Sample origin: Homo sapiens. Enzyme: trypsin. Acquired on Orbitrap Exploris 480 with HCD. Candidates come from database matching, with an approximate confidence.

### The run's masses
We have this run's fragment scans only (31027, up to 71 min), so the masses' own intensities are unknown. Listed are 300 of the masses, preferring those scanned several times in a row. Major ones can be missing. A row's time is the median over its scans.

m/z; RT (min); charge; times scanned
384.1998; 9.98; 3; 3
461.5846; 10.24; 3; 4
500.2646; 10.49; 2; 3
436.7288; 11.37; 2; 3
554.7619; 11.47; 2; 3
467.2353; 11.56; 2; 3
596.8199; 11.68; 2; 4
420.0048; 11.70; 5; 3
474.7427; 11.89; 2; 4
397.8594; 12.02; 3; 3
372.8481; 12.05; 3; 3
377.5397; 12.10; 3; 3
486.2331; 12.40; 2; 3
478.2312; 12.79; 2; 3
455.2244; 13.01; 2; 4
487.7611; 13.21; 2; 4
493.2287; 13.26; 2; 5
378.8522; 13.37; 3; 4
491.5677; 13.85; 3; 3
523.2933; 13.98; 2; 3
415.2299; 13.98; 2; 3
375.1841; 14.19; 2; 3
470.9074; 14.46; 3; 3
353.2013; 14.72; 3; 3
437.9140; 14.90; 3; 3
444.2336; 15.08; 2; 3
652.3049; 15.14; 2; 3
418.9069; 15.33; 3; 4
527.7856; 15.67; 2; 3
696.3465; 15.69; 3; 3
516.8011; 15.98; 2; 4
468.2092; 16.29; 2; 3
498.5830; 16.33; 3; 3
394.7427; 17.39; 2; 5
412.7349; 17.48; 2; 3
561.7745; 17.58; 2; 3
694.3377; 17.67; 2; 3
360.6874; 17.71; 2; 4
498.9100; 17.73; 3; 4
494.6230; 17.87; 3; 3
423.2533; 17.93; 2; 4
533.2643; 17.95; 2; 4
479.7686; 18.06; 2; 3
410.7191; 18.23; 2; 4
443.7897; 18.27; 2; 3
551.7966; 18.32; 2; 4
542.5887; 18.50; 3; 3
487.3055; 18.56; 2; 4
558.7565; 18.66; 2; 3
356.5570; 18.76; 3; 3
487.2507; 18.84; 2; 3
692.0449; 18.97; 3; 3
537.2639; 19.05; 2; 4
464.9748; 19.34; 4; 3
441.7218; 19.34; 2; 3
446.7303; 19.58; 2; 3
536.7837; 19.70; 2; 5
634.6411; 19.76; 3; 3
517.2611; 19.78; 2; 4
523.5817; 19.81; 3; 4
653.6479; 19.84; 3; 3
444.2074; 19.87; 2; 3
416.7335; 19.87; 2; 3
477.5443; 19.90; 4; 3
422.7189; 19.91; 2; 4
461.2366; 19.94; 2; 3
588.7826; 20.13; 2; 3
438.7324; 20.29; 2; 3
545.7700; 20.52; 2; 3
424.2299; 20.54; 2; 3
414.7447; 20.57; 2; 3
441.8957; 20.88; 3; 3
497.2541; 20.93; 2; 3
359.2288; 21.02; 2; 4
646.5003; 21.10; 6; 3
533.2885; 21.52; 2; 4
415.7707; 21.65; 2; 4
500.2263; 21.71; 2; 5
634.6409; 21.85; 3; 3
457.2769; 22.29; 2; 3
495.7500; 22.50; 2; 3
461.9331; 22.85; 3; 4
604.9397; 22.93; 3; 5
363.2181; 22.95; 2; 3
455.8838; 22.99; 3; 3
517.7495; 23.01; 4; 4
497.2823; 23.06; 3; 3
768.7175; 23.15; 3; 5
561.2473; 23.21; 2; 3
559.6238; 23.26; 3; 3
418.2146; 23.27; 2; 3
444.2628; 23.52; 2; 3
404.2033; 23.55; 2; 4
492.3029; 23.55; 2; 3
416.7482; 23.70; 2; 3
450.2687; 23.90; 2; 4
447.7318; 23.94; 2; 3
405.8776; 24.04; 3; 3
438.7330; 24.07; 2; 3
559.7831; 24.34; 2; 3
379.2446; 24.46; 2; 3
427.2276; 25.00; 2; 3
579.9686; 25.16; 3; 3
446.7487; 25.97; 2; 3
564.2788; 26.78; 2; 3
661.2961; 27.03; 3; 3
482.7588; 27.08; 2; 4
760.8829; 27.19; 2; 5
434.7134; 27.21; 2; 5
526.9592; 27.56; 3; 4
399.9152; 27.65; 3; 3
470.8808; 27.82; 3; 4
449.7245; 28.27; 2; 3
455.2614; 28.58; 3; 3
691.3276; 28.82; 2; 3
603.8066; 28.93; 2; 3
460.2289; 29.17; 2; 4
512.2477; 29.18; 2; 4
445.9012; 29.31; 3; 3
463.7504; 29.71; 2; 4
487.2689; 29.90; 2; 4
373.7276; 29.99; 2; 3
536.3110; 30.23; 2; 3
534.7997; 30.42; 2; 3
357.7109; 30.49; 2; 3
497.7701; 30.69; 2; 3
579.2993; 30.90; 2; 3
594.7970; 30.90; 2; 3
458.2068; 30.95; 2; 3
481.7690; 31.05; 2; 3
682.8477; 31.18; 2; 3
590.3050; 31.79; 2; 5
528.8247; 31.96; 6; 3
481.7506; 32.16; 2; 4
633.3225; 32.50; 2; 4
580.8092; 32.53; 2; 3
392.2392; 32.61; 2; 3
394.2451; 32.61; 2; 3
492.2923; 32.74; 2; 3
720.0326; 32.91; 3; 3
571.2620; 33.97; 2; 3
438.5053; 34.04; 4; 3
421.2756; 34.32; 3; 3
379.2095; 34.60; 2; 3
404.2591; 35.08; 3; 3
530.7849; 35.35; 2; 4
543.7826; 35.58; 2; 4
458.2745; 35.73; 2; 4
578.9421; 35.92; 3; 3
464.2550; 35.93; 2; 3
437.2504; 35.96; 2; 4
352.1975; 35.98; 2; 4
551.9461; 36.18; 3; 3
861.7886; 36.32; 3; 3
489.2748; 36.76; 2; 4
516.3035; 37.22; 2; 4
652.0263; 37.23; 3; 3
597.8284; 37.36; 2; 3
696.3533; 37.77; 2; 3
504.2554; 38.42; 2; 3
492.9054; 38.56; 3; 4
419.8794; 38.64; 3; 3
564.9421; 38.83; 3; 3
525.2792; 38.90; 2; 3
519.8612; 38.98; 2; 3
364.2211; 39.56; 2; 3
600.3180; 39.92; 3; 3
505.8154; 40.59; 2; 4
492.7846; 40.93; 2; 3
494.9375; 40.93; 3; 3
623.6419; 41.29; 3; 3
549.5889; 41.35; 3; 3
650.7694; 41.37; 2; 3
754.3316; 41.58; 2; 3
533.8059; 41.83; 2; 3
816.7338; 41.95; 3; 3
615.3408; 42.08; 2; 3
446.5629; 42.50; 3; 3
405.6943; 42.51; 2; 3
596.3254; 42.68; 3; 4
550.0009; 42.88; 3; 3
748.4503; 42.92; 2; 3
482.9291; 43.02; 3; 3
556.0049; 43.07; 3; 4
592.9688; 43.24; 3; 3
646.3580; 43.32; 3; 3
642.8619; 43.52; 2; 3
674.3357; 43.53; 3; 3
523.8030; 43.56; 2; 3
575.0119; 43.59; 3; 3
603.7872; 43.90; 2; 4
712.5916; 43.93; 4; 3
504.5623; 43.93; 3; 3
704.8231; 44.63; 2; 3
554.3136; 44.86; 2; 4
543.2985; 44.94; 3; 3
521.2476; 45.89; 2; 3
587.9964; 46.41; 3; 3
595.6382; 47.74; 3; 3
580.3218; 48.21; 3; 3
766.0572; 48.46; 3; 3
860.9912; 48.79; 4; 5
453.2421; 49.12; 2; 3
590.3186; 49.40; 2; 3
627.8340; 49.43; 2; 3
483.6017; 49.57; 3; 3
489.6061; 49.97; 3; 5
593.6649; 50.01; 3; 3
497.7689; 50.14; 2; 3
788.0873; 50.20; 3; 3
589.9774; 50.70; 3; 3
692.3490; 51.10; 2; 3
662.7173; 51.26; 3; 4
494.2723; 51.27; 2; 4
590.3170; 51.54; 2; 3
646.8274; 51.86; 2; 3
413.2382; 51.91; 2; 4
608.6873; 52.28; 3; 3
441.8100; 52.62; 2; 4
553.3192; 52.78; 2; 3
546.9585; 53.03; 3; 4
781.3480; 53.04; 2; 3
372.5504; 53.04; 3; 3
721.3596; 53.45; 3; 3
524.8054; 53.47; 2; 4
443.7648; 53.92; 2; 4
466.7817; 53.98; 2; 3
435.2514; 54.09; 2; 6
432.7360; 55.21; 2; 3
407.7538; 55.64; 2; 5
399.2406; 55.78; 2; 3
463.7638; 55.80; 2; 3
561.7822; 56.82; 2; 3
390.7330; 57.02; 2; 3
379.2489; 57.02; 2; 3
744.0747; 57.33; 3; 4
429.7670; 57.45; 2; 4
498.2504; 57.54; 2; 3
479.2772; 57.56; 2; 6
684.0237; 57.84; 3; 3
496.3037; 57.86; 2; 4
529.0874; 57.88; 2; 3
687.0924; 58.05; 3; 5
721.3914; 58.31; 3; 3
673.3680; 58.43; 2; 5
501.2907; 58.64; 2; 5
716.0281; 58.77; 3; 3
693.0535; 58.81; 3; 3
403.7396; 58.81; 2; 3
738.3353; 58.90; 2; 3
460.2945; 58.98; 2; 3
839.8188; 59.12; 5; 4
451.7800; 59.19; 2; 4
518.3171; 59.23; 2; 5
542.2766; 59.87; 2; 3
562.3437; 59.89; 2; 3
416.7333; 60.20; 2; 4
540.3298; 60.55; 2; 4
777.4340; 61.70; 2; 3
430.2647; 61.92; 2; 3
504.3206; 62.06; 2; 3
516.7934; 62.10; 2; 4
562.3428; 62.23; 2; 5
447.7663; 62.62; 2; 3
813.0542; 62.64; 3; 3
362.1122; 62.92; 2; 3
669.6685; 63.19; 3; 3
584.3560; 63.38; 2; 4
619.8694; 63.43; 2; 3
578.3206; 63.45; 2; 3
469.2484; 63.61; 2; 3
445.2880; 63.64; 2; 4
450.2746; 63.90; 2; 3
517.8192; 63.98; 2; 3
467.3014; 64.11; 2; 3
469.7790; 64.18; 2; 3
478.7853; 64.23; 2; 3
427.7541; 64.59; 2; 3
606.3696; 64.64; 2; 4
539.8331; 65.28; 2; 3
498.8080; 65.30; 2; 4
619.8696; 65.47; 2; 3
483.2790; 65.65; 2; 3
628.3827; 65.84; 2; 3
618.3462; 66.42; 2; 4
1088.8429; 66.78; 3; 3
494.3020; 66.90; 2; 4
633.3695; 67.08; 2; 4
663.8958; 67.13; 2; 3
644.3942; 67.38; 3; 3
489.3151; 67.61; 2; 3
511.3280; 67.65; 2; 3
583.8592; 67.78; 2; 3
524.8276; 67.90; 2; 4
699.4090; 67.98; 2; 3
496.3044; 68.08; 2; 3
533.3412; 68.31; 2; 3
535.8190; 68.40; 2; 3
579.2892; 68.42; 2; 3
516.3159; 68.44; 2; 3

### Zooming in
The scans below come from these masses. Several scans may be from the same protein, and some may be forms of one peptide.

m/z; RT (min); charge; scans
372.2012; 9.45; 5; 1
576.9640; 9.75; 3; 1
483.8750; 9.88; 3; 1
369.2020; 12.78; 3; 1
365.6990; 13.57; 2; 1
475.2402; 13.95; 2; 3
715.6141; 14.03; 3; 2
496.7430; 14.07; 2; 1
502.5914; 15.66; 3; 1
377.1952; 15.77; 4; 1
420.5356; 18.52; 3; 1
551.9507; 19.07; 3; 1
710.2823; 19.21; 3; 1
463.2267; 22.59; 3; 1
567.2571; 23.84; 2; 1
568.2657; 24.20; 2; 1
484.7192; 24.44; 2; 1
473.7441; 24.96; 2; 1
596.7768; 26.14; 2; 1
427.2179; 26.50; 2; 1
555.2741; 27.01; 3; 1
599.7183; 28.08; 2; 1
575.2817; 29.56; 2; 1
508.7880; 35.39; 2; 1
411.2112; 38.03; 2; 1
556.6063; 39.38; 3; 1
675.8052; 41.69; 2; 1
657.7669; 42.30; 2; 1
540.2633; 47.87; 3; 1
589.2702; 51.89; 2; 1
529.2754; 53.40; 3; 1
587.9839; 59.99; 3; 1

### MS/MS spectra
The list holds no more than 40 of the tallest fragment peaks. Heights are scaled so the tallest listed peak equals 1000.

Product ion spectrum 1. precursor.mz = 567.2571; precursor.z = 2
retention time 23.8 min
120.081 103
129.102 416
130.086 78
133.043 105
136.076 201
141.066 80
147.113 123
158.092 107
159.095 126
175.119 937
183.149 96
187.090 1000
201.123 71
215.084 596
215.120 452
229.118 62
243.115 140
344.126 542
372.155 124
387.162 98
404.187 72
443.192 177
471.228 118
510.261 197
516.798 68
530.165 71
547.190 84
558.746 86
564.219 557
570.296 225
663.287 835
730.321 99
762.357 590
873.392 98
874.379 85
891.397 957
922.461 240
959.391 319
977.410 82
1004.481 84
Peak assignments: no ion series assigned
Proposed peptide: no peptide assigned

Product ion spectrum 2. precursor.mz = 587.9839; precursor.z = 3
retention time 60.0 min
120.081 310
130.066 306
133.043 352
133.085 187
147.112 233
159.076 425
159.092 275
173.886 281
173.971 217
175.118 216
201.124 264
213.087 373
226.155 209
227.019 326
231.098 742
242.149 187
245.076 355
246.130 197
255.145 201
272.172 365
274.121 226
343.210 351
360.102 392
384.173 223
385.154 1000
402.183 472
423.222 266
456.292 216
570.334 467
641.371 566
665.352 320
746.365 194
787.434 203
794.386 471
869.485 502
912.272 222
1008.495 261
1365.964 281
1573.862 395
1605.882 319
Peak assignments:
- y1 +R, 175.118
- y2 +P, 272.172
- y3 +A, 343.210
- y4 +L, 456.292
- y5 +N, 570.334
- y6 +A, 641.371
- y8 +DL, 869.485
- b4, 423.222
- b6 +IE, 665.352
- b7 +E, 794.386
- b9 +VD, 1008.495
- y2-NH3, 255.145
Proposed peptide: PEPVIEEVDLANLAPR
Match probability: 0.99
Protein: Coiled-coil domain-containing protein 12 (CCDC12, Q8WUD4)

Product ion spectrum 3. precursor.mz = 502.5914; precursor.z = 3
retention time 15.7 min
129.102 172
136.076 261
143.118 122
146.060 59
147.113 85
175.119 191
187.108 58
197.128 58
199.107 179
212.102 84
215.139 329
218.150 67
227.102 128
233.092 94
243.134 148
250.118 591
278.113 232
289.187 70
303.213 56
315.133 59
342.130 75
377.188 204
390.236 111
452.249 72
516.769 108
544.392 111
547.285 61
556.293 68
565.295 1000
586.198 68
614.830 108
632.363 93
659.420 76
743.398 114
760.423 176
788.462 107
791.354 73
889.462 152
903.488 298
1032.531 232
Peak assignments:
- y1 +R, 175.119
- y2 +K, 303.213
- y4 +LK, 544.392
- y5 +D, 659.420
- y6 +E, 788.462
- y7 +D, 903.488
- y7(2+), 452.249
- y8 +E, 1032.531
- y8(2+), 516.769
- y9(2+) +P, 565.295
- y10(2+) +V, 614.830
- b2 +NY, 278.113
- y9-H2O(2+), 556.293
- a2, 250.118
- internal VP, 197.128
- internal PE-CO, 199.107
- internal PE, 227.102
- internal PED, 342.130
- internal PEDED, 586.198
- immonium Y, 136.076
Proposed peptide: NYVPEDEDLKKR
Match probability: 0.99
Protein: Coiled-coil domain-containing protein 12 (CCDC12, Q8WUD4)

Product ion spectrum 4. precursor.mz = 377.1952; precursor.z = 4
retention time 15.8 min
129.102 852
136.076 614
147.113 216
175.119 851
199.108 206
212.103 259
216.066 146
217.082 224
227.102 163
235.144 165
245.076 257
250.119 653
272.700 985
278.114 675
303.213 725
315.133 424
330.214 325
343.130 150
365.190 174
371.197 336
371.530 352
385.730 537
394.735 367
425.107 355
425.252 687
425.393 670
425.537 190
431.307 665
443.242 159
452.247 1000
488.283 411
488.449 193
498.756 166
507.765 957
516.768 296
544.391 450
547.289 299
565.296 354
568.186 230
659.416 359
Same neutral mass as scan 3, at another charge and at about the same time. Shared peaks include that scan's b2, y1, y2, y4, y5, y7(2+), y8(2+) and y9(2+).
Peak assignments:
- y1 +R, 175.119
- y2 +K, 303.213
- y3 +K, 431.307
- y4 +L, 544.391
- y4(2+), 272.700
- y5 +D, 659.416
- y5(2+), 330.214
- y6(2+) +E, 394.735
- y7(2+) +D, 452.247
- y8(2+) +E, 516.768
- y9(2+) +P, 565.296
- b2 +NY, 278.114
- y6-H2O(2+), 385.730
- y7-H2O(2+), 443.242
- y8-H2O(2+), 507.765
- a2, 250.119
- internal PE-CO, 199.108
- internal ED-CO, 217.082
- internal PE, 227.102
- internal ED, 245.076
- immonium Y, 136.076
Proposed peptide: NYVPEDEDLKKR
Match probability: 0.99
Protein: Coiled-coil domain-containing protein 12 (CCDC12, Q8WUD4)

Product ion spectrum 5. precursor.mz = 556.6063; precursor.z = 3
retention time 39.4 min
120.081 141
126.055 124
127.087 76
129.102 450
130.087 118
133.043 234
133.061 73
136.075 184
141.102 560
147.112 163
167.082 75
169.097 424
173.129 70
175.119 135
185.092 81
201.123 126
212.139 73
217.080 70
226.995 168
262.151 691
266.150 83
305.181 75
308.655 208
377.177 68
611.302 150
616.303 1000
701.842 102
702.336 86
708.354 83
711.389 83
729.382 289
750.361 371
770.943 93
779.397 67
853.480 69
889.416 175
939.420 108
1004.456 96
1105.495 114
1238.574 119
Peak assignments:
- y1 +R, 175.119
- y2 +S, 262.151
- y3 +D, 377.177
- y6 +GT[-18.0106]V, 616.303
- y6(2+), 308.655
- y7 +I, 729.382
- y8 +C[+57.0215], 889.416
- y9 +D, 1004.456
- y10 +T, 1105.495
- y13(2+) +PSL, 701.842
- y14(2+) +P, 750.361
- b2 +AP, 169.097
- b3 +P, 266.150
- b8, 779.397
- b9 +C[+57.0215], 939.420
- y7-H2O, 711.389
- a2, 141.102
- internal PS-H2O, 167.082
- internal SL-CO, 173.129
- internal PS, 185.092
- internal SL, 201.123
- internal TD, 217.080
- internal PPSLTD, 611.302
- immonium C(cam), 133.043
Proposed peptide: APPPSLTDC[+57.0215]IGT[-18.0106]VDSR
Match probability: 0.85
Protein: Charged multivesicular body protein 5 (CHMP5, Q9NZZ3)

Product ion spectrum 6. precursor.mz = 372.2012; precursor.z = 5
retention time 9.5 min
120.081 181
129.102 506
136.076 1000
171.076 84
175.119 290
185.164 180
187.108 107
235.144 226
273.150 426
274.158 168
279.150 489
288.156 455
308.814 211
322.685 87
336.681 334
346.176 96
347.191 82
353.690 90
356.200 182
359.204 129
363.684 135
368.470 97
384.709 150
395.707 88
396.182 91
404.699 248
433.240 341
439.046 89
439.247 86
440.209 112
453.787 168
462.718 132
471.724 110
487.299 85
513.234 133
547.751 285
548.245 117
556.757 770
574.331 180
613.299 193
Peak assignments:
- y1 +R, 175.119
- y3 +PS, 359.204
- y4 +K, 487.299
- y5 +S, 574.331
- y6(2+) +H, 356.200
- y7(2+) +G, 384.709
- y8(2+) +P, 433.240
- b6(2+), 347.191
- b7(2+) +D, 404.699
Proposed peptide: KIHQEGDALPGHSKPSR
Match probability: 0.99
Protein: Lysine-rich nucleolar protein 1 (KNOP1, Q1ED39)

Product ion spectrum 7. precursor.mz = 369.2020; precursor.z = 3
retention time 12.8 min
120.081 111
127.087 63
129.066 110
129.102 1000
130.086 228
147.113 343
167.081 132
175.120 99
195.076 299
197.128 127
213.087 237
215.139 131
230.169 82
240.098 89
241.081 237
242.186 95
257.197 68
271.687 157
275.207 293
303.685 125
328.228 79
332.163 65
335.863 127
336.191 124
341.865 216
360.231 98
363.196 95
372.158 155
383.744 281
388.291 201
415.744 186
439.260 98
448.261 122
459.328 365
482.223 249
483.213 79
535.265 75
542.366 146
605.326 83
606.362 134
Peak assignments:
- y1 +K, 147.113
- y2 +K, 275.207
- y3 +L, 388.291
- y4 +A, 459.328
- y4(2+), 230.169
- y5 +M[+15.9949], 606.362
- y5(2+), 303.685
- y6(2+) +L, 360.231
- y1-H2O, 129.102
- y1-NH3, 130.086
- y2-H2O, 257.197
- y5-CH4SO, 542.366
- y5-CH4SO(2+), 271.687
- y6-CH4SO(2+), 328.228
- y7-H2O(2+), 415.744
- b2-H2O, 240.098
- b2-NH3, 241.081
- b4-H2O, 482.223
- b4-NH3, 483.213
- precursor-H2O(3+), 363.196
- internal LK, 242.186
- internal LM[+15.9949]A, 332.163
Proposed peptide: QEELM[+15.9949]ALKK
Match probability: 0.99
Protein: Keratin, type I cytoskeletal 9 (KRT9, P35527) (or a close relative)

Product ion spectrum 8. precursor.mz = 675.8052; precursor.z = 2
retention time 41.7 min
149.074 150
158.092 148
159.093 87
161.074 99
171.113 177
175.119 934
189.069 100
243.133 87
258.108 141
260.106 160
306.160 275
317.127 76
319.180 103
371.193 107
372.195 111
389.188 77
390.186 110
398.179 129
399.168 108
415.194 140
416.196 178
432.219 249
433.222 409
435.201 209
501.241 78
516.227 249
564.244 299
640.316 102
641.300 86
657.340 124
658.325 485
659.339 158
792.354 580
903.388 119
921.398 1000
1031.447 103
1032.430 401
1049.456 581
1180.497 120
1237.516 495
Peak assignments:
- y1 +R, 175.119
- y2 +M, 306.160
- y3 +E, 435.201
- y4 +E, 564.244
- y6 +DL, 792.354
- y7 +E, 921.398
- y8 +Q, 1049.456
- y9 +M, 1180.497
- y10 +G, 1237.516
- b2 +LG, 171.113
- y1-NH3, 158.092
- y7-H2O, 903.388
- y8-H2O, 1031.447
- y8-NH3, 1032.430
- y8-H2O(2+), 516.227
- internal GM-CO, 161.074
- internal GM, 189.069
- internal LE, 243.133
- internal QE, 258.108
- internal MQ, 260.106
- internal GMQ, 317.127
Proposed peptide: LGMQEDLEEMR
Match probability: 0.99
Protein: Protein SPT2 homolog (SPTY2D1, Q68D10)

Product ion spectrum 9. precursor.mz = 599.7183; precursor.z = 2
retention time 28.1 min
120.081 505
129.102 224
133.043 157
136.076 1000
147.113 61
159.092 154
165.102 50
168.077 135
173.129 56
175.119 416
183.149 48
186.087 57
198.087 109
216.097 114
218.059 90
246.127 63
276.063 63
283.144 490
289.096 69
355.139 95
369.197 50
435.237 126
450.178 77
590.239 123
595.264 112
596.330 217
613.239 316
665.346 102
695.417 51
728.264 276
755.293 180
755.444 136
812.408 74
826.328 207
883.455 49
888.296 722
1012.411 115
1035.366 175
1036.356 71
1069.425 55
Peak assignments:
- y1 +R, 175.119
- y3 +C[+57.0215]D, 450.178
- y4 +Y, 613.239
- y5 +D, 728.264
- y6 +C[+57.0215], 888.296
- y7 +F, 1035.366
- a2, 283.144
- internal C[+57.0215]D, 276.063
- immonium F, 120.081
- immonium C(cam), 133.043
- immonium Y, 136.076
Proposed peptide: YFC[+57.0215]DYC[+57.0215]DR
Match probability: 0.99
Protein: Zinc finger matrin-type protein 5 (ZMAT5, Q9UDW3)

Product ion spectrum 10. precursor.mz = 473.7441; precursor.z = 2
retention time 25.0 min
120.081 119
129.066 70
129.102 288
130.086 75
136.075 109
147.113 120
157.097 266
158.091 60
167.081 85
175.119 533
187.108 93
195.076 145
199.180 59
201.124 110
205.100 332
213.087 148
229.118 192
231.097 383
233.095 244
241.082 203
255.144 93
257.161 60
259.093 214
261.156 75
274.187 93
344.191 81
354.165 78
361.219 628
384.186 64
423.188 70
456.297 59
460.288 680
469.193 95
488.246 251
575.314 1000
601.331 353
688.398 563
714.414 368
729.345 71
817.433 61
Peak assignments:
- y1 +R, 175.119
- y2 +V, 274.187
- y3 +S, 361.219
- y4 +V, 460.288
- y5 +D, 575.314
- y6 +L, 688.398
- b2 +EE, 259.093
- y1-NH3, 158.091
- y2-NH3, 257.161
- y3-NH3, 344.191
- b2-H2O, 241.082
- b3-H2O, 354.165
- b4-H2O, 469.193
- a2, 231.097
- internal VS, 187.108
- internal LD-CO, 201.124
- internal LD, 229.118
Proposed peptide: EELDVSVR
Match probability: 0.99
Protein: Anaphase-promoting complex subunit 5 (ANAPC5, Q9UJX4)

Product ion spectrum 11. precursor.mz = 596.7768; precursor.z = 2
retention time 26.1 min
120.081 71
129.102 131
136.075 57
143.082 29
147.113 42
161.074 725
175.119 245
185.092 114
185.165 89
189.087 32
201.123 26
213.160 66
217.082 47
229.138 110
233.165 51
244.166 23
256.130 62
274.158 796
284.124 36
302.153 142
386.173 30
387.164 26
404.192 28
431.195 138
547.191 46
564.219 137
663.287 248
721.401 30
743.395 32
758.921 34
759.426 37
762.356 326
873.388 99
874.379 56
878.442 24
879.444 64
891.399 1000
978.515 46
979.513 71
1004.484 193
Peak assignments:
- y1 +R, 175.119
- y3 +ND, 404.192
- y4 +C[+57.0215], 564.219
- y5 +V, 663.287
- y6 +V, 762.356
- y7 +E, 891.399
- y8 +I, 1004.484
- b2 +[+57.0215]-MI, 302.153
- b3 +E, 431.195
- y3-NH3, 387.164
- y4-NH3, 547.191
- y7-H2O, 873.388
- y7-NH3, 874.379
- a1, 161.074
- a2, 274.158
Proposed peptide: [+57.0215]-MIEVVC[+57.0215]NDR
Match probability: 0.85
Other contenders: M[+57.0215]IEVVC[+57.0215]NDR, 0.05
Same sequence; the site is what is uncertain.
Protein: Ubiquitin-like protein 5 (UBL5, Q9BZL1)

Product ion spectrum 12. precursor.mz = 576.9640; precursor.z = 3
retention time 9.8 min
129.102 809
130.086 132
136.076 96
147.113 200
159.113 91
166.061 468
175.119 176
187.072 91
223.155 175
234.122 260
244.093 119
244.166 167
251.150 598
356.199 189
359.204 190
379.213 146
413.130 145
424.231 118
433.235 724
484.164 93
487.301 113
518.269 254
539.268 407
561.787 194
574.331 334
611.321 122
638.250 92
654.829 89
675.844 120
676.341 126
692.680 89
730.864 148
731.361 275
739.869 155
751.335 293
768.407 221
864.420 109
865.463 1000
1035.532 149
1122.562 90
Compared with scan 6, this peptide measures about 128.10 Da lighter. Recurring here: scan 6's y1, y3, y4, y5, y6(2+) and y8(2+).
Peak assignments:
- y1 +R, 175.119
- y3 +PS, 359.204
- y4 +K, 487.301
- y5 +S, 574.331
- y6(2+) +H, 356.199
- y7 +G, 768.407
- y8 +P, 865.463
- y8(2+), 433.235
- y12(2+), 611.321
- y13(2+) +E, 675.844
- y14(2+) +Q, 739.869
- y15(3+) +H, 539.268
- b2 +IH, 251.150
- b3 +Q, 379.213
- b7, 751.335
- b8 +L, 864.420
- y8-H2O(2+), 424.231
- y14-H2O(2+), 730.864
- y14-NH3(2+), 731.361
- a2, 223.155
- internal EG, 187.072
- internal GDA, 244.093
- y13(2+) M+1, 676.341
Proposed peptide: IHQEGDALPGHSKPSR
Match probability: 0.99
Protein: Lysine-rich nucleolar protein 1 (KNOP1, Q1ED39)

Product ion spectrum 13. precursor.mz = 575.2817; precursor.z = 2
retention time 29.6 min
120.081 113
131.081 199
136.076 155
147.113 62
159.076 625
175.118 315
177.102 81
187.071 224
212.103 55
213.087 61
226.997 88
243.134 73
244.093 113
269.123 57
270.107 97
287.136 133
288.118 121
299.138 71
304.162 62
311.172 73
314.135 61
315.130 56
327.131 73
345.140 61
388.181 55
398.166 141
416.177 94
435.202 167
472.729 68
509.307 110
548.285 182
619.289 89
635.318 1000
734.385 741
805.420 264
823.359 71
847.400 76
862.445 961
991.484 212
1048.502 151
Peak assignments:
- y1 +R, 175.118
- y2 +E, 304.162
- y3 +M, 435.202
- y4 +L, 548.285
- y5 +S, 635.318
- y6 +V, 734.385
- y7 +A, 805.420
- y8 +G, 862.445
- y9 +E, 991.484
- y10 +G, 1048.502
- b2 +TG, 159.076
- b3 +E, 288.118
- b4 +G, 345.140
- b5 +A, 416.177
- y2-NH3, 287.136
- b3-H2O, 270.107
- b4-H2O, 327.131
- b5-H2O, 398.166
- a2, 131.081
- a5, 388.181
- internal GE, 187.071
- internal GEG, 244.093
- internal GEGA, 315.130
Proposed peptide: TGEGAVSLMER
Match probability: 0.99
Protein: Anaphase-promoting complex subunit 5 (ANAPC5, Q9UJX4)

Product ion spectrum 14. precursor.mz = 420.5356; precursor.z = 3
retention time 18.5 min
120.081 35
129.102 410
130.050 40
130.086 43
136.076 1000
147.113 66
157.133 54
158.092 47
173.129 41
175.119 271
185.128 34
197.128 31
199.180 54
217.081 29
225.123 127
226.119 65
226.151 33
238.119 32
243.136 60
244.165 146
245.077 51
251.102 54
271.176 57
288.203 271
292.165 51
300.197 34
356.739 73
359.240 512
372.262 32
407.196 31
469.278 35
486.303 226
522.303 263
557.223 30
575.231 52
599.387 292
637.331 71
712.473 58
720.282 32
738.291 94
Peak assignments:
- y1 +R, 175.119
- y2 +L, 288.203
- y3 +A, 359.240
- y4 +Y, 522.303
- y5 +D, 637.331
- b2 +YK, 292.165
- b3 +D, 407.196
- b6 +ESD, 738.291
- y1-NH3, 158.092
- y2-NH3, 271.176
- b6-H2O, 720.282
- internal AL-CO, 157.133
- internal AL, 185.128
- internal ES, 217.081
- internal DE, 245.077
- immonium Y, 136.076
Proposed peptide: YKDESDYALR
Match probability: 0.98
Protein: Protein SPT2 homolog (SPTY2D1, Q68D10)

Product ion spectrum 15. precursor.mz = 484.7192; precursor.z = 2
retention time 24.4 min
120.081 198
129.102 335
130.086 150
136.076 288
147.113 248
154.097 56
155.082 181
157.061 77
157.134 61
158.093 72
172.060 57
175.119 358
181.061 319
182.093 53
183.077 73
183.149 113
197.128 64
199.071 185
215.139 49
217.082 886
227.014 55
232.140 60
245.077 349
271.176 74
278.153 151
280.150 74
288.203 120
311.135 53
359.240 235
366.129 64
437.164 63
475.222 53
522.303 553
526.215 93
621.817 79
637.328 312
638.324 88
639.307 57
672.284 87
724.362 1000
Against scan 14, this peptide measures about 291.16 Da lighter. Shared peaks include that scan's y1, y2, y3, y4 and y5.
Peak assignments:
- y1 +R, 175.119
- y2 +L, 288.203
- y3 +A, 359.240
- y4 +Y, 522.303
- y5 +D, 637.328
- y6 +S, 724.362
- b2 +DE, 245.077
- y1-NH3, 158.093
- y2-NH3, 271.176
- a2, 217.082
- internal SDY, 366.129
- internal SDYA, 437.164
- immonium Y, 136.076
Proposed peptide: DESDYALR
Match probability: 0.99
Protein: Protein SPT2 homolog (SPTY2D1, Q68D10)

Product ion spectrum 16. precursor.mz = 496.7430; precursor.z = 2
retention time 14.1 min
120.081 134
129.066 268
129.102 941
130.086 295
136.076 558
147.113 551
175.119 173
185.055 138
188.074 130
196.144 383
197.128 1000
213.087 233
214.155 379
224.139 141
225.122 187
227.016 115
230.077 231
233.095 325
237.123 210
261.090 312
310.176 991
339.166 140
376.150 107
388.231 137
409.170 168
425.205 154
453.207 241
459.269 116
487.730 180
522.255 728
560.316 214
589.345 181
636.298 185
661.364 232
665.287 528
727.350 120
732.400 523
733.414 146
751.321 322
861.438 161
Peak assignments:
- y1 +R, 175.119
- y4 +GVG, 388.231
- y5 +A, 459.269
- y6 +T, 560.316
- y7 +T, 661.364
- y8 +A, 732.400
- y9 +E, 861.438
- b2 +ME, 261.090
- a2, 233.095
Proposed peptide: MEATTAGVGR
Match probability: 0.99
Protein: Coiled-coil domain-containing protein 12 (CCDC12, Q8WUD4)
Looks chimeric with: QIDNPDYK [z=2] - y1 147.113, y2 310.176, y3 425.205, y4 522.255, y5 636.298, y6 751.321

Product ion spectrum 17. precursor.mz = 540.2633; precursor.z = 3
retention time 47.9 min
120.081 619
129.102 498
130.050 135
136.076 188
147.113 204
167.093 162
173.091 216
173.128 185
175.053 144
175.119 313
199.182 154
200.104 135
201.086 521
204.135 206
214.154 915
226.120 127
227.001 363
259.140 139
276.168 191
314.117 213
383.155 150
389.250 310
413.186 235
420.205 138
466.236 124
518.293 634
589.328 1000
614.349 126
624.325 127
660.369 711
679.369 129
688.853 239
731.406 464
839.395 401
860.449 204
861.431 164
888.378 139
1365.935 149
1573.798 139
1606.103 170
Peak assignments:
- y1 +R, 175.119
- y2 +T, 276.168
- y3 +I, 389.250
- y4 +E, 518.293
- y5 +A, 589.328
- y6 +A, 660.369
- y7 +A, 731.406
- y8 +E, 860.449
- b2 +EA, 201.086
- b8, 888.378
- y2-NH3, 259.140
- b3-H2O, 314.117
- b4-H2O, 413.186
- a2, 173.091
- internal QA, 200.104
Proposed peptide: EAMVQAEEAAAEITR
Match probability: 0.99
Protein: Nucleolar protein 56 (NOP56, O00567)

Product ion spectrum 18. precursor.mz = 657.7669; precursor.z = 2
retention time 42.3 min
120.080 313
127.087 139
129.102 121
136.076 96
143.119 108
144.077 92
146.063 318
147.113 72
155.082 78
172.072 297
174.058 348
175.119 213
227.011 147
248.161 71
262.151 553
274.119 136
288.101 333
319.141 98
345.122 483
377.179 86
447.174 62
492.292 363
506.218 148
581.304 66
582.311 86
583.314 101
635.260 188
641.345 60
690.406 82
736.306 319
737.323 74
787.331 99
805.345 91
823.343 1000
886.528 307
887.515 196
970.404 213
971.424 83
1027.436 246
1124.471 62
Peak assignments:
- y1 +R, 175.119
- y2 +S, 262.151
- y3 +D, 377.179
- y4 +E, 506.218
- y5 +E, 635.260
- y6 +T, 736.306
- y7 +S, 823.343
- y8 +F, 970.404
- y9 +G, 1027.436
- b1 +[+42.0106]-M, 174.058
- b2 +N, 288.101
- b3 +G, 345.122
- y7-H2O, 805.345
- y10-NH3, 1124.471
- a1, 146.063
- internal NG-CO, 144.077
- internal NG, 172.072
- internal NGF, 319.141
- internal STEE, 447.174
- immonium F, 120.080
Proposed peptide: [+42.0106]-MNGFSTEEDSR
Match probability: 0.99
Protein: Histone deacetylase complex subunit SAP30L (SAP30L, Q9HAJ7)

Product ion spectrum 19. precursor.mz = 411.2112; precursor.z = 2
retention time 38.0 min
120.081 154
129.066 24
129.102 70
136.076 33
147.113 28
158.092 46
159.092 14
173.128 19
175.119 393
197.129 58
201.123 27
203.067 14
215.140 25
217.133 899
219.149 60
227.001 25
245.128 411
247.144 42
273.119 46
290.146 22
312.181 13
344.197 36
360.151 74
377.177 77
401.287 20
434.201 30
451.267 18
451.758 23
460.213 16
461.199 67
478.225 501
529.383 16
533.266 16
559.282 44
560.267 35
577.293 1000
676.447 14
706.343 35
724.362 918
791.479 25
Peak assignments:
- y1 +R, 175.119
- y2 +D, 290.146
- y3 +S, 377.177
- y4 +T, 478.225
- y5 +V, 577.293
- y6 +F, 724.362
- b2 +PF, 245.128
- b3 +V, 344.197
- y1-NH3, 158.092
- y2-NH3, 273.119
- y3-NH3, 360.151
- y4-H2O, 460.213
- y4-NH3, 461.199
- y5-H2O, 559.282
- y5-NH3, 560.267
- a2, 217.133
- internal VT-CO, 173.128
- internal VT, 201.123
- internal SD, 203.067
- internal FV-CO, 219.149
- internal FV, 247.144
- immonium F, 120.081
Proposed peptide: PFVTSDR
Match probability: 0.99
Protein: Large ribosomal subunit protein uL24 (RPL26, P61254) (or a close relative)

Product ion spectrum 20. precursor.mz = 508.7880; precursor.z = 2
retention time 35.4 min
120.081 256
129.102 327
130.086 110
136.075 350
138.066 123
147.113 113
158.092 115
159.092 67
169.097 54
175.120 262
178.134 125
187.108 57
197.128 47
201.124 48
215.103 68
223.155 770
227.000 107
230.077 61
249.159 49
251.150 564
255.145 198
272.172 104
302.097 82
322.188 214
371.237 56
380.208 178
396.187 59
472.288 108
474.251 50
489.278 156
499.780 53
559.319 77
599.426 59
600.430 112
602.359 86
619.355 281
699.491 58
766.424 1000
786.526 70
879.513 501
Peak assignments:
- y1 +R, 175.120
- y2 +P, 272.172
- y3 +V, 371.237
- y4 +T, 472.288
- y5 +F, 619.355
- y6 +F, 766.424
- y7 +L, 879.513
- b2 +HL, 251.150
- y1-NH3, 158.092
- y2-NH3, 255.145
- b3-H2O, 380.208
- a2, 223.155
- precursor-H2O(2+), 499.780
- internal VP, 197.128
- internal TV, 201.124
- immonium F, 120.081
Proposed peptide: HLFFTVPR
Match probability: 0.99
Protein: Transformation/transcription domain-associated protein (TRRAP, Q9Y4A5)

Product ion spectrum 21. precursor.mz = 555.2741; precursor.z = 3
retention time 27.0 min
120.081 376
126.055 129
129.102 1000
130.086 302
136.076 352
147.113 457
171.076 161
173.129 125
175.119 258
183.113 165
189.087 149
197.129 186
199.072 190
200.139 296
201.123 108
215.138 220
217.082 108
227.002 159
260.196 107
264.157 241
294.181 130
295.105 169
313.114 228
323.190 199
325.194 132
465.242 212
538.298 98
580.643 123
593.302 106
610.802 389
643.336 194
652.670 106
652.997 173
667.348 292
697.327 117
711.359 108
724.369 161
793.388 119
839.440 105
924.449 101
Peak assignments:
- y1 +K, 147.113
- y2 +F, 294.181
- y4 +GN, 465.242
- y5 +Q, 593.302
- y10(2+), 610.802
- y11(2+) +L, 667.348
- y12(2+) +N, 724.369
- b2 +ES, 217.082
- y1-H2O, 129.102
- y1-NH3, 130.086
- b2-H2O, 199.072
- b3-H2O, 313.114
- b6-H2O, 697.327
- b8-H2O, 924.449
- a2, 189.087
- immonium F, 120.081
Proposed peptide: ESNLDRLNEQGNFK
Match probability: 0.99
Protein: E3 ubiquitin-protein ligase RBBP6 (RBBP6, Q7Z6E9)

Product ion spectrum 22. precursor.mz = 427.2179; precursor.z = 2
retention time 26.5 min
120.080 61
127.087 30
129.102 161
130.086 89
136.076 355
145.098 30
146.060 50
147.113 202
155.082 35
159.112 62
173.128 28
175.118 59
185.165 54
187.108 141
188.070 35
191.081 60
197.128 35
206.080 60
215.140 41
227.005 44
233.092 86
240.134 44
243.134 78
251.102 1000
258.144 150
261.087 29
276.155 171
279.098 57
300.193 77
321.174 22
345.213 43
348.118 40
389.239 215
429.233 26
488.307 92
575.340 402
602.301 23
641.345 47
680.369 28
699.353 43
Peak assignments:
- y1 +K, 147.113
- y2 +E, 276.155
- y3 +L, 389.239
- y4 +V, 488.307
- y5 +S, 575.340
- b2 +DY, 279.098
- y1-H2O, 129.102
- y1-NH3, 130.086
- y2-H2O, 258.144
- b2-H2O, 261.087
- b3-H2O, 348.118
- a2, 251.102
- internal SV-CO, 159.112
- internal SV, 187.108
- internal LE-CO, 215.140
- internal LE, 243.134
- internal SVL, 300.193
- internal SVLE, 429.233
- immonium Y, 136.076
Proposed peptide: DYSVLEK
Match probability: 0.90
Protein: E3 ubiquitin-protein ligase RBBP6 (RBBP6, Q7Z6E9)

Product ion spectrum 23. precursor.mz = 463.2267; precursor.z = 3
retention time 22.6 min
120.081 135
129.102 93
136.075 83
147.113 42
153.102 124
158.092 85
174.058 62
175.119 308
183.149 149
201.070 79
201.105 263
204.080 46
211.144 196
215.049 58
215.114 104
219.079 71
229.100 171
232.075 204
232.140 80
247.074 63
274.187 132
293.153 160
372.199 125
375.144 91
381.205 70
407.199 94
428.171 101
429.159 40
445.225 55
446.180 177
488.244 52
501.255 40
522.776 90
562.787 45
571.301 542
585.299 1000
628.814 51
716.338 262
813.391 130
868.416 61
Peak assignments:
- y1 +R, 175.119
- y2 +V, 274.187
- y8(2+), 522.776
- y9(2+) +P, 571.301
- y9(3+), 381.205
- y10(2+) +D, 628.814
- b2 +MD, 247.074
- y1-NH3, 158.092
- y9-NH3(2+), 562.787
- a2, 219.079
Proposed peptide: MDPLRNEEEVR
Match probability: 0.99
Protein: Polycomb group RING finger protein 1 (PCGF1, Q9BSM1)

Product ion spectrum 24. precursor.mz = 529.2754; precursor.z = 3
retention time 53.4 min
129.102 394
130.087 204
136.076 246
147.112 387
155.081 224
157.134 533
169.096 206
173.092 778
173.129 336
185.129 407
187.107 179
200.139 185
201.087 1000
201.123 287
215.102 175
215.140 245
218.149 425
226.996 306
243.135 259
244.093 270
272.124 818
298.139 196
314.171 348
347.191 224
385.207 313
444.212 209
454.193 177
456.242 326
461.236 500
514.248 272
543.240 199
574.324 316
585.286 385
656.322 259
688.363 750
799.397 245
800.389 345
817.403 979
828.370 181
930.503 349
Peak assignments:
- y1 +K, 147.112
- y2 +A, 218.149
- y3 +E, 347.191
- y4 +N, 461.236
- y5 +L, 574.324
- y6 +N, 688.363
- y7 +E, 817.403
- b2 +AE, 201.087
- b3 +A, 272.124
- b4 +L, 385.207
- b5 +E, 514.248
- b6 +A, 585.286
- b7 +A, 656.322
- y1-H2O, 129.102
- y1-NH3, 130.087
- y2-H2O, 200.139
- y2-NH3, 201.123
- y4-NH3, 444.212
- y7-H2O, 799.397
- a2, 173.092
- internal AL-CO, 157.134
- internal AL, 185.129
- internal LE-CO, 215.140
- internal LE, 243.135
- internal EN, 244.093
- internal EAL, 314.171
Proposed peptide: AEALEAAIENLNEAK
Match probability: 0.99
Protein: Anaphase-promoting complex subunit 5 (ANAPC5, Q9UJX4)

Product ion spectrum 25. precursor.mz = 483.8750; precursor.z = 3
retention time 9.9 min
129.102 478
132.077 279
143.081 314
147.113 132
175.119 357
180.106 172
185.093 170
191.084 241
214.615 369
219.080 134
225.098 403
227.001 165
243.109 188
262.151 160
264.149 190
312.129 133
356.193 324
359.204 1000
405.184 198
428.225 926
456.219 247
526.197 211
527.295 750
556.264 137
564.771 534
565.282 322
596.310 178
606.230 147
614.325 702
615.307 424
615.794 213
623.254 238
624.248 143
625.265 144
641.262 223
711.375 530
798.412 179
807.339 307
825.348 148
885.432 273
Peak assignments:
- y1 +R, 175.119
- y2 +S, 262.151
- y3 +P, 359.204
- y3(2+), 180.106
- y4 +S[+79.9663], 526.197
- y5 +V, 625.265
- y7(2+) +PS, 405.184
- b2 +NQ, 243.109
- b6, 641.262
- b8 +PS, 825.348
- y4-H3PO4, 428.225
- y4-H3PO4(2+), 214.615
- y5-H3PO4, 527.295
- y5-H3PO4(2+), 264.149
- y6-H3PO4, 614.325
- y7-H3PO4, 711.375
- y7-H3PO4(2+), 356.193
- y8-H3PO4, 798.412
- y9-H3PO4, 885.432
- b2-H2O, 225.098
- b3-H2O, 312.129
- b6-H2O, 623.254
- b8-H2O, 807.339
- internal SP, 185.093
Proposed peptide: NQSHSSPSVS[+79.9663]PSR
Match probability: 0.99
Protein: E3 ubiquitin-protein ligase RBBP6 (RBBP6, Q7Z6E9)

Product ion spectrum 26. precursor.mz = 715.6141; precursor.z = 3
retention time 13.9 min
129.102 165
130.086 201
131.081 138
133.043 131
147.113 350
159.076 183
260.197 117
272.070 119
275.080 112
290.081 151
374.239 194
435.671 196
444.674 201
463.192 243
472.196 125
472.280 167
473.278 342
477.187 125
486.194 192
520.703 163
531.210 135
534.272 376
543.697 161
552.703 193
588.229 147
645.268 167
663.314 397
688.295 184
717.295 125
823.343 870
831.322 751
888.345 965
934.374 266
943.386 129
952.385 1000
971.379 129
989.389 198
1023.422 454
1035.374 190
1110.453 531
Peak assignments:
- y1 +K, 147.113
- y2 +I, 260.197
- y3 +N, 374.239
- y4 +C[+57.0215], 534.272
- y5 +E, 663.314
- y6 +C[+57.0215], 823.343
- y7 +E, 952.385
- y8 +A, 1023.422
- y9 +S, 1110.453
- y17(2+), 943.386
- b5, 531.210
- b9, 831.322
- b10 +G, 888.345
- b10(2+), 444.674
- b11 +M[+15.9949], 1035.374
- y1-H2O, 129.102
- y1-NH3, 130.086
- y7-H2O, 934.374
- b10-H2O(2+), 435.671
- b11-CH4SO, 971.379
- b12-H2O(2+), 552.703
- internal SA-CO, 131.081
- internal SA, 159.076
- internal EC[+57.0215]-H2O, 272.070
- internal C[+57.0215]N, 275.080
- internal EC[+57.0215], 290.081
- immonium C(cam), 133.043
Proposed peptide: GSDRDGGADGM[+15.9949]SAEC[+57.0215]EC[+57.0215]NIK
Match probability: 0.99
Protein: Desmoglein-1 (DSG1, Q02413)

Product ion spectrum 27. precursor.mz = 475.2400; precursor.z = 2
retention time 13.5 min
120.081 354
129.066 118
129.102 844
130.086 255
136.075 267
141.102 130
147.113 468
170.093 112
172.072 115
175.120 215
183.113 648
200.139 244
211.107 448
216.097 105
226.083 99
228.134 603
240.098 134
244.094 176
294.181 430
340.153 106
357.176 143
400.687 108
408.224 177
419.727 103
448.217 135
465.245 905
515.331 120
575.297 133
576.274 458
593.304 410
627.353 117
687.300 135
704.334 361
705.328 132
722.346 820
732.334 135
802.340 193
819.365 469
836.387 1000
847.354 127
Compared with scan 21, the neutral mass is about 714.34 Da lighter. Recurring here: scan 21's y1, y2, y4 and y5.
Peak assignments:
- y1 +K, 147.113
- y2 +F, 294.181
- y3 +N, 408.224
- y4 +G, 465.245
- y5 +Q, 593.304
- y6 +E, 722.346
- y7 +N, 836.387
- b2 +LN, 228.134
- b3 +E, 357.176
- y1-H2O, 129.102
- y1-NH3, 130.086
- y4-NH3, 448.217
- y5-NH3, 576.274
- y6-H2O, 704.334
- y7-NH3, 819.365
- b2-NH3, 211.107
- b3-NH3, 340.153
- a2, 200.139
- internal GN, 172.072
- internal NE-CO, 216.097
- internal NE-H2O, 226.083
- internal NE, 244.094
- immonium F, 120.081
Proposed peptide: LNEQGNFK
Match probability: 0.99
Protein: E3 ubiquitin-protein ligase RBBP6 (RBBP6, Q7Z6E9)

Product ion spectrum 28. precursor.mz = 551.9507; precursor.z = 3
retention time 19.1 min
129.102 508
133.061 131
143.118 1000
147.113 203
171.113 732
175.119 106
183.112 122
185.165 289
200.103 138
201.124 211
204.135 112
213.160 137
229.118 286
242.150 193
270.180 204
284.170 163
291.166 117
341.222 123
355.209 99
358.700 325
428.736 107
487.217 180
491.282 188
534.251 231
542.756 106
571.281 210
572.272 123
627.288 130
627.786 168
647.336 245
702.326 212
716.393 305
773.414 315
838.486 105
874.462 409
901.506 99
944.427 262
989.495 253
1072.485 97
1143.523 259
Peak assignments:
- y1 +K, 147.113
- y2 +H, 284.170
- y3 +A, 355.209
- y5 +SE, 571.281
- y6 +M, 702.326
- y8 +NQ, 944.427
- y9 +Q, 1072.485
- y10 +A, 1143.523
- b2 +AV, 171.113
- b3 +V, 270.180
- y1-H2O, 129.102
- y11-H2O(2+), 627.288
- y11-NH3(2+), 627.786
- a2, 143.118
- internal VL-CO, 185.165
- internal QA, 200.103
- internal VL, 213.160
- internal LQ, 242.150
Proposed peptide: AVVLQAQNQMSEAHK
Match probability: 0.99
Protein: Anaphase-promoting complex subunit 5 (ANAPC5, Q9UJX4)
Looks chimeric with: LDTGPQSLSGK [z=2] - y2 204.135, b2 229.118, y3 291.166, y5 491.282, y7 716.393, y8 773.414, y9 874.462, y10 989.495

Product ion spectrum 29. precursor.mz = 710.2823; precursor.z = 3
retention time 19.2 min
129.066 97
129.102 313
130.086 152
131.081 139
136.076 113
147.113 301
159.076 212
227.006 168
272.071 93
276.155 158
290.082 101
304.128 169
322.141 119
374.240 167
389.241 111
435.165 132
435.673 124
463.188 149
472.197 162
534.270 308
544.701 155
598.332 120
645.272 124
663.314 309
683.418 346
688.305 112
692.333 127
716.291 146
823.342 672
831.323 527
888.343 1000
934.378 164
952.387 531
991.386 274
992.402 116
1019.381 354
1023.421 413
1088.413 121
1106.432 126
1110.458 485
Compared with scan 26, this peptide measures about 16.00 Da lighter. Shared peaks include scan 26's y1, y3, y4, y5, y6, y7, y8 and y9. Shifted by that mass: scan 26's b11 to 1019.381.
Peak assignments:
- y1 +K, 147.113
- y3 +NI, 374.240
- y4 +C[+57.0215], 534.270
- y5 +E, 663.314
- y6 +C[+57.0215], 823.342
- y7 +E, 952.387
- y8 +A, 1023.421
- y9 +S, 1110.458
- b8, 716.291
- b9 +D, 831.323
- b10 +G, 888.343
- b11 +M, 1019.381
- y1-H2O, 129.102
- y1-NH3, 130.086
- y7-H2O, 934.378
- b10-H2O(2+), 435.673
- b12-H2O, 1088.413
- b12-H2O(2+), 544.701
- a8, 688.305
- a11, 991.386
- internal GA, 129.066
- internal SA-CO, 131.081
- internal SA, 159.076
- internal EC[+57.0215]-H2O, 272.071
- internal EC[+57.0215], 290.082
Proposed peptide: GSDRDGGADGMSAEC[+57.0215]EC[+57.0215]NIK
Match probability: 0.99
Protein: Desmoglein-1 (DSG1, Q02413)

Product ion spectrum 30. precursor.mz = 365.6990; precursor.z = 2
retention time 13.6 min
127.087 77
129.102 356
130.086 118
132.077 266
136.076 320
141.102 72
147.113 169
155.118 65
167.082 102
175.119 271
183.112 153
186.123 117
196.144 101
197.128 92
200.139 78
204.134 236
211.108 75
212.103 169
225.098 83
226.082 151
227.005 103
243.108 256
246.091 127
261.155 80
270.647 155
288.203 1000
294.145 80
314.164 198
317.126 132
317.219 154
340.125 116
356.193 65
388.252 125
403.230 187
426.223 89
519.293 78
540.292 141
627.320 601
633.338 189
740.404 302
Peak assignments:
- y1 +K, 147.113
- y2 +G, 204.134
- y3 +L, 317.219
- y4 +A, 388.252
- y5 +M, 519.293
- y6 +N, 633.338
- b2 +PN, 212.103
- y1-H2O, 129.102
- y1-NH3, 130.086
- y2-H2O, 186.123
Proposed peptide: PNMALGK
Match probability: 0.99
Protein: Lysine-rich nucleolar protein 1 (KNOP1, Q1ED39)

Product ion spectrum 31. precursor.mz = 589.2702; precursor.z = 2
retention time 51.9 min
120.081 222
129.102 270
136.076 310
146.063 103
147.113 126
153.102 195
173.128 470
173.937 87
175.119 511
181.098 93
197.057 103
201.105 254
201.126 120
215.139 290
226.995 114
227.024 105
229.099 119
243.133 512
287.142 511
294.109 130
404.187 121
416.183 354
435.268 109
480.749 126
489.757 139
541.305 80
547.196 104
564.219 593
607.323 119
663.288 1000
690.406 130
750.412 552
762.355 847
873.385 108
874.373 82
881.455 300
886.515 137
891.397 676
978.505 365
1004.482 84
Against scan 11, the neutral mass is about 15.01 Da lighter. The peaks in common include scan 11's y1, y3, y4, y5, y6, y7 and y8. Shifted by that mass: scan 11's b2 to 287.142, b3 to 416.183.
Peak assignments:
- y1 +R, 175.119
- y3 +ND, 404.187
- y4 +C[+57.0215], 564.219
- y5 +V, 663.288
- y6 +V, 762.355
- y7 +E, 891.397
- y8 +I, 1004.482
- b2 +[+42.0106]-MI, 287.142
- b3 +E, 416.183
- y4-NH3, 547.196
- y7-H2O, 873.385
- y7-NH3, 874.373
- a1, 146.063
- internal IE-CO, 215.139
- internal IE, 243.133
Proposed peptide: [+42.0106]-MIEVVC[+57.0215]NDR
Match probability: 0.99
Protein: Ubiquitin-like protein 5 (UBL5, Q9BZL1)

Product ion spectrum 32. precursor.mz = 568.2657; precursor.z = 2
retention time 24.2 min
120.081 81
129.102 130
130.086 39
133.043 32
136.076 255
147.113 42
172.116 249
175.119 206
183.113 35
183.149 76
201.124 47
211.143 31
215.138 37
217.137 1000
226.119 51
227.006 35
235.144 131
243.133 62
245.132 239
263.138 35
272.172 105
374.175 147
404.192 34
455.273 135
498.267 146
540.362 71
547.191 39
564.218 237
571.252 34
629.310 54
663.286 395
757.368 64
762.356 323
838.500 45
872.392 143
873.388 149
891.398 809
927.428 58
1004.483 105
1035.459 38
Relative to scan 11, this peptide measures about 57.02 Da lighter. The peaks in common include scan 11's y1, y3, y4, y5, y6, y7 and y8. Shifted by that mass: that scan's b2 to 245.132, b3 to 374.175.
Peak assignments:
- y1 +R, 175.119
- y3 +ND, 404.192
- y4 +C[+57.0215], 564.218
- y5 +V, 663.286
- y6 +V, 762.356
- y7 +E, 891.398
- y8 +I, 1004.483
- b2 +MI, 245.132
- b3 +E, 374.175
- y4-NH3, 547.191
- y7-H2O, 873.388
- a2, 217.137
- internal IE-CO, 215.138
- internal IE, 243.133
- immonium C(cam), 133.043
Proposed peptide: MIEVVC[+57.0215]NDR
Match probability: 0.99
Protein: Ubiquitin-like protein 5 (UBL5, Q9BZL1)

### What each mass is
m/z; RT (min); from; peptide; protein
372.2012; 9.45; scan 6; KIHQEGDALPGHSKPSR; KNOP1
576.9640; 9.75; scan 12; IHQEGDALPGHSKPSR; KNOP1
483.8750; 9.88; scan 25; NQSHSSPSVS[+79.9663]PSR; RBBP6
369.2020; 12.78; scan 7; QEELM[+15.9949]ALKK; KRT9 (or a close relative)
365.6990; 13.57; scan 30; PNMALGK; KNOP1
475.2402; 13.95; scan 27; LNEQGNFK; RBBP6
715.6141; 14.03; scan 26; GSDRDGGADGM[+15.9949]SAEC[+57.0215]EC[+57.0215]NIK; DSG1
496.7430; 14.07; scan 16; MEATTAGVGR; CCDC12
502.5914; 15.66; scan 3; NYVPEDEDLKKR; CCDC12
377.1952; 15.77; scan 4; NYVPEDEDLKKR; CCDC12
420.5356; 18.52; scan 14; YKDESDYALR; SPTY2D1
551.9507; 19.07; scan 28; AVVLQAQNQMSEAHK; ANAPC5
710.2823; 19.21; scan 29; GSDRDGGADGMSAEC[+57.0215]EC[+57.0215]NIK; DSG1
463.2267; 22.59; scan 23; MDPLRNEEEVR; PCGF1
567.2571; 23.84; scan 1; unassigned; -
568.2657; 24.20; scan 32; MIEVVC[+57.0215]NDR; UBL5
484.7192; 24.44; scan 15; DESDYALR; SPTY2D1
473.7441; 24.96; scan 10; EELDVSVR; ANAPC5
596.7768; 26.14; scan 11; [+57.0215]-MIEVVC[+57.0215]NDR (site uncertain); UBL5
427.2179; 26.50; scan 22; DYSVLEK; RBBP6
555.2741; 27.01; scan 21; ESNLDRLNEQGNFK; RBBP6
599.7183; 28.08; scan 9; YFC[+57.0215]DYC[+57.0215]DR; ZMAT5
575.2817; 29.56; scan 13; TGEGAVSLMER; ANAPC5
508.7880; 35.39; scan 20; HLFFTVPR; TRRAP
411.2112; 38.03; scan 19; PFVTSDR; RPL26 (or a close relative)
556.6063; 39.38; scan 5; APPPSLTDC[+57.0215]IGT[-18.0106]VDSR; CHMP5
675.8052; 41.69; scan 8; LGMQEDLEEMR; SPTY2D1
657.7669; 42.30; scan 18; [+42.0106]-MNGFSTEEDSR; SAP30L
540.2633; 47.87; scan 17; EAMVQAEEAAAEITR; NOP56
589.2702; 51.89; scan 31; [+42.0106]-MIEVVC[+57.0215]NDR; UBL5
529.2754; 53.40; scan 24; AEALEAAIENLNEAK; ANAPC5
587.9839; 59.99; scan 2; PEPVIEEVDLANLAPR; CCDC12

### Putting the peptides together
- Scans 2, 3, 4 and 16: 3 peptides of Coiled-coil domain-containing protein 12 (CCDC12, Q8WUD4). These scans cover residues 1-10, 61-72 and 95-110 of its 166 residues.
- Scans 6, 12 and 30: 3 peptides of Lysine-rich nucleolar protein 1 (KNOP1, Q1ED39). These scans cover residues 217-233 and 400-406 of its 458 residues.
- Scans 8, 14 and 15: 3 peptides of Protein SPT2 homolog (SPTY2D1, Q68D10). These scans cover residues 630-639 and 658-668 of its 685 residues.
- Scans 10, 13, 24 and 28: 4 peptides of Anaphase-promoting complex subunit 5 (ANAPC5, Q9UJX4). These scans cover residues 47-57, 190-197, 548-562 and 684-698 of its 755 residues.
- Scans 21, 22, 25 and 27: 4 peptides of E3 ubiquitin-protein ligase RBBP6 (RBBP6, Q7Z6E9). These scans cover residues 1407-1413, 1428-1441 and 1690-1702 of its 1792 residues.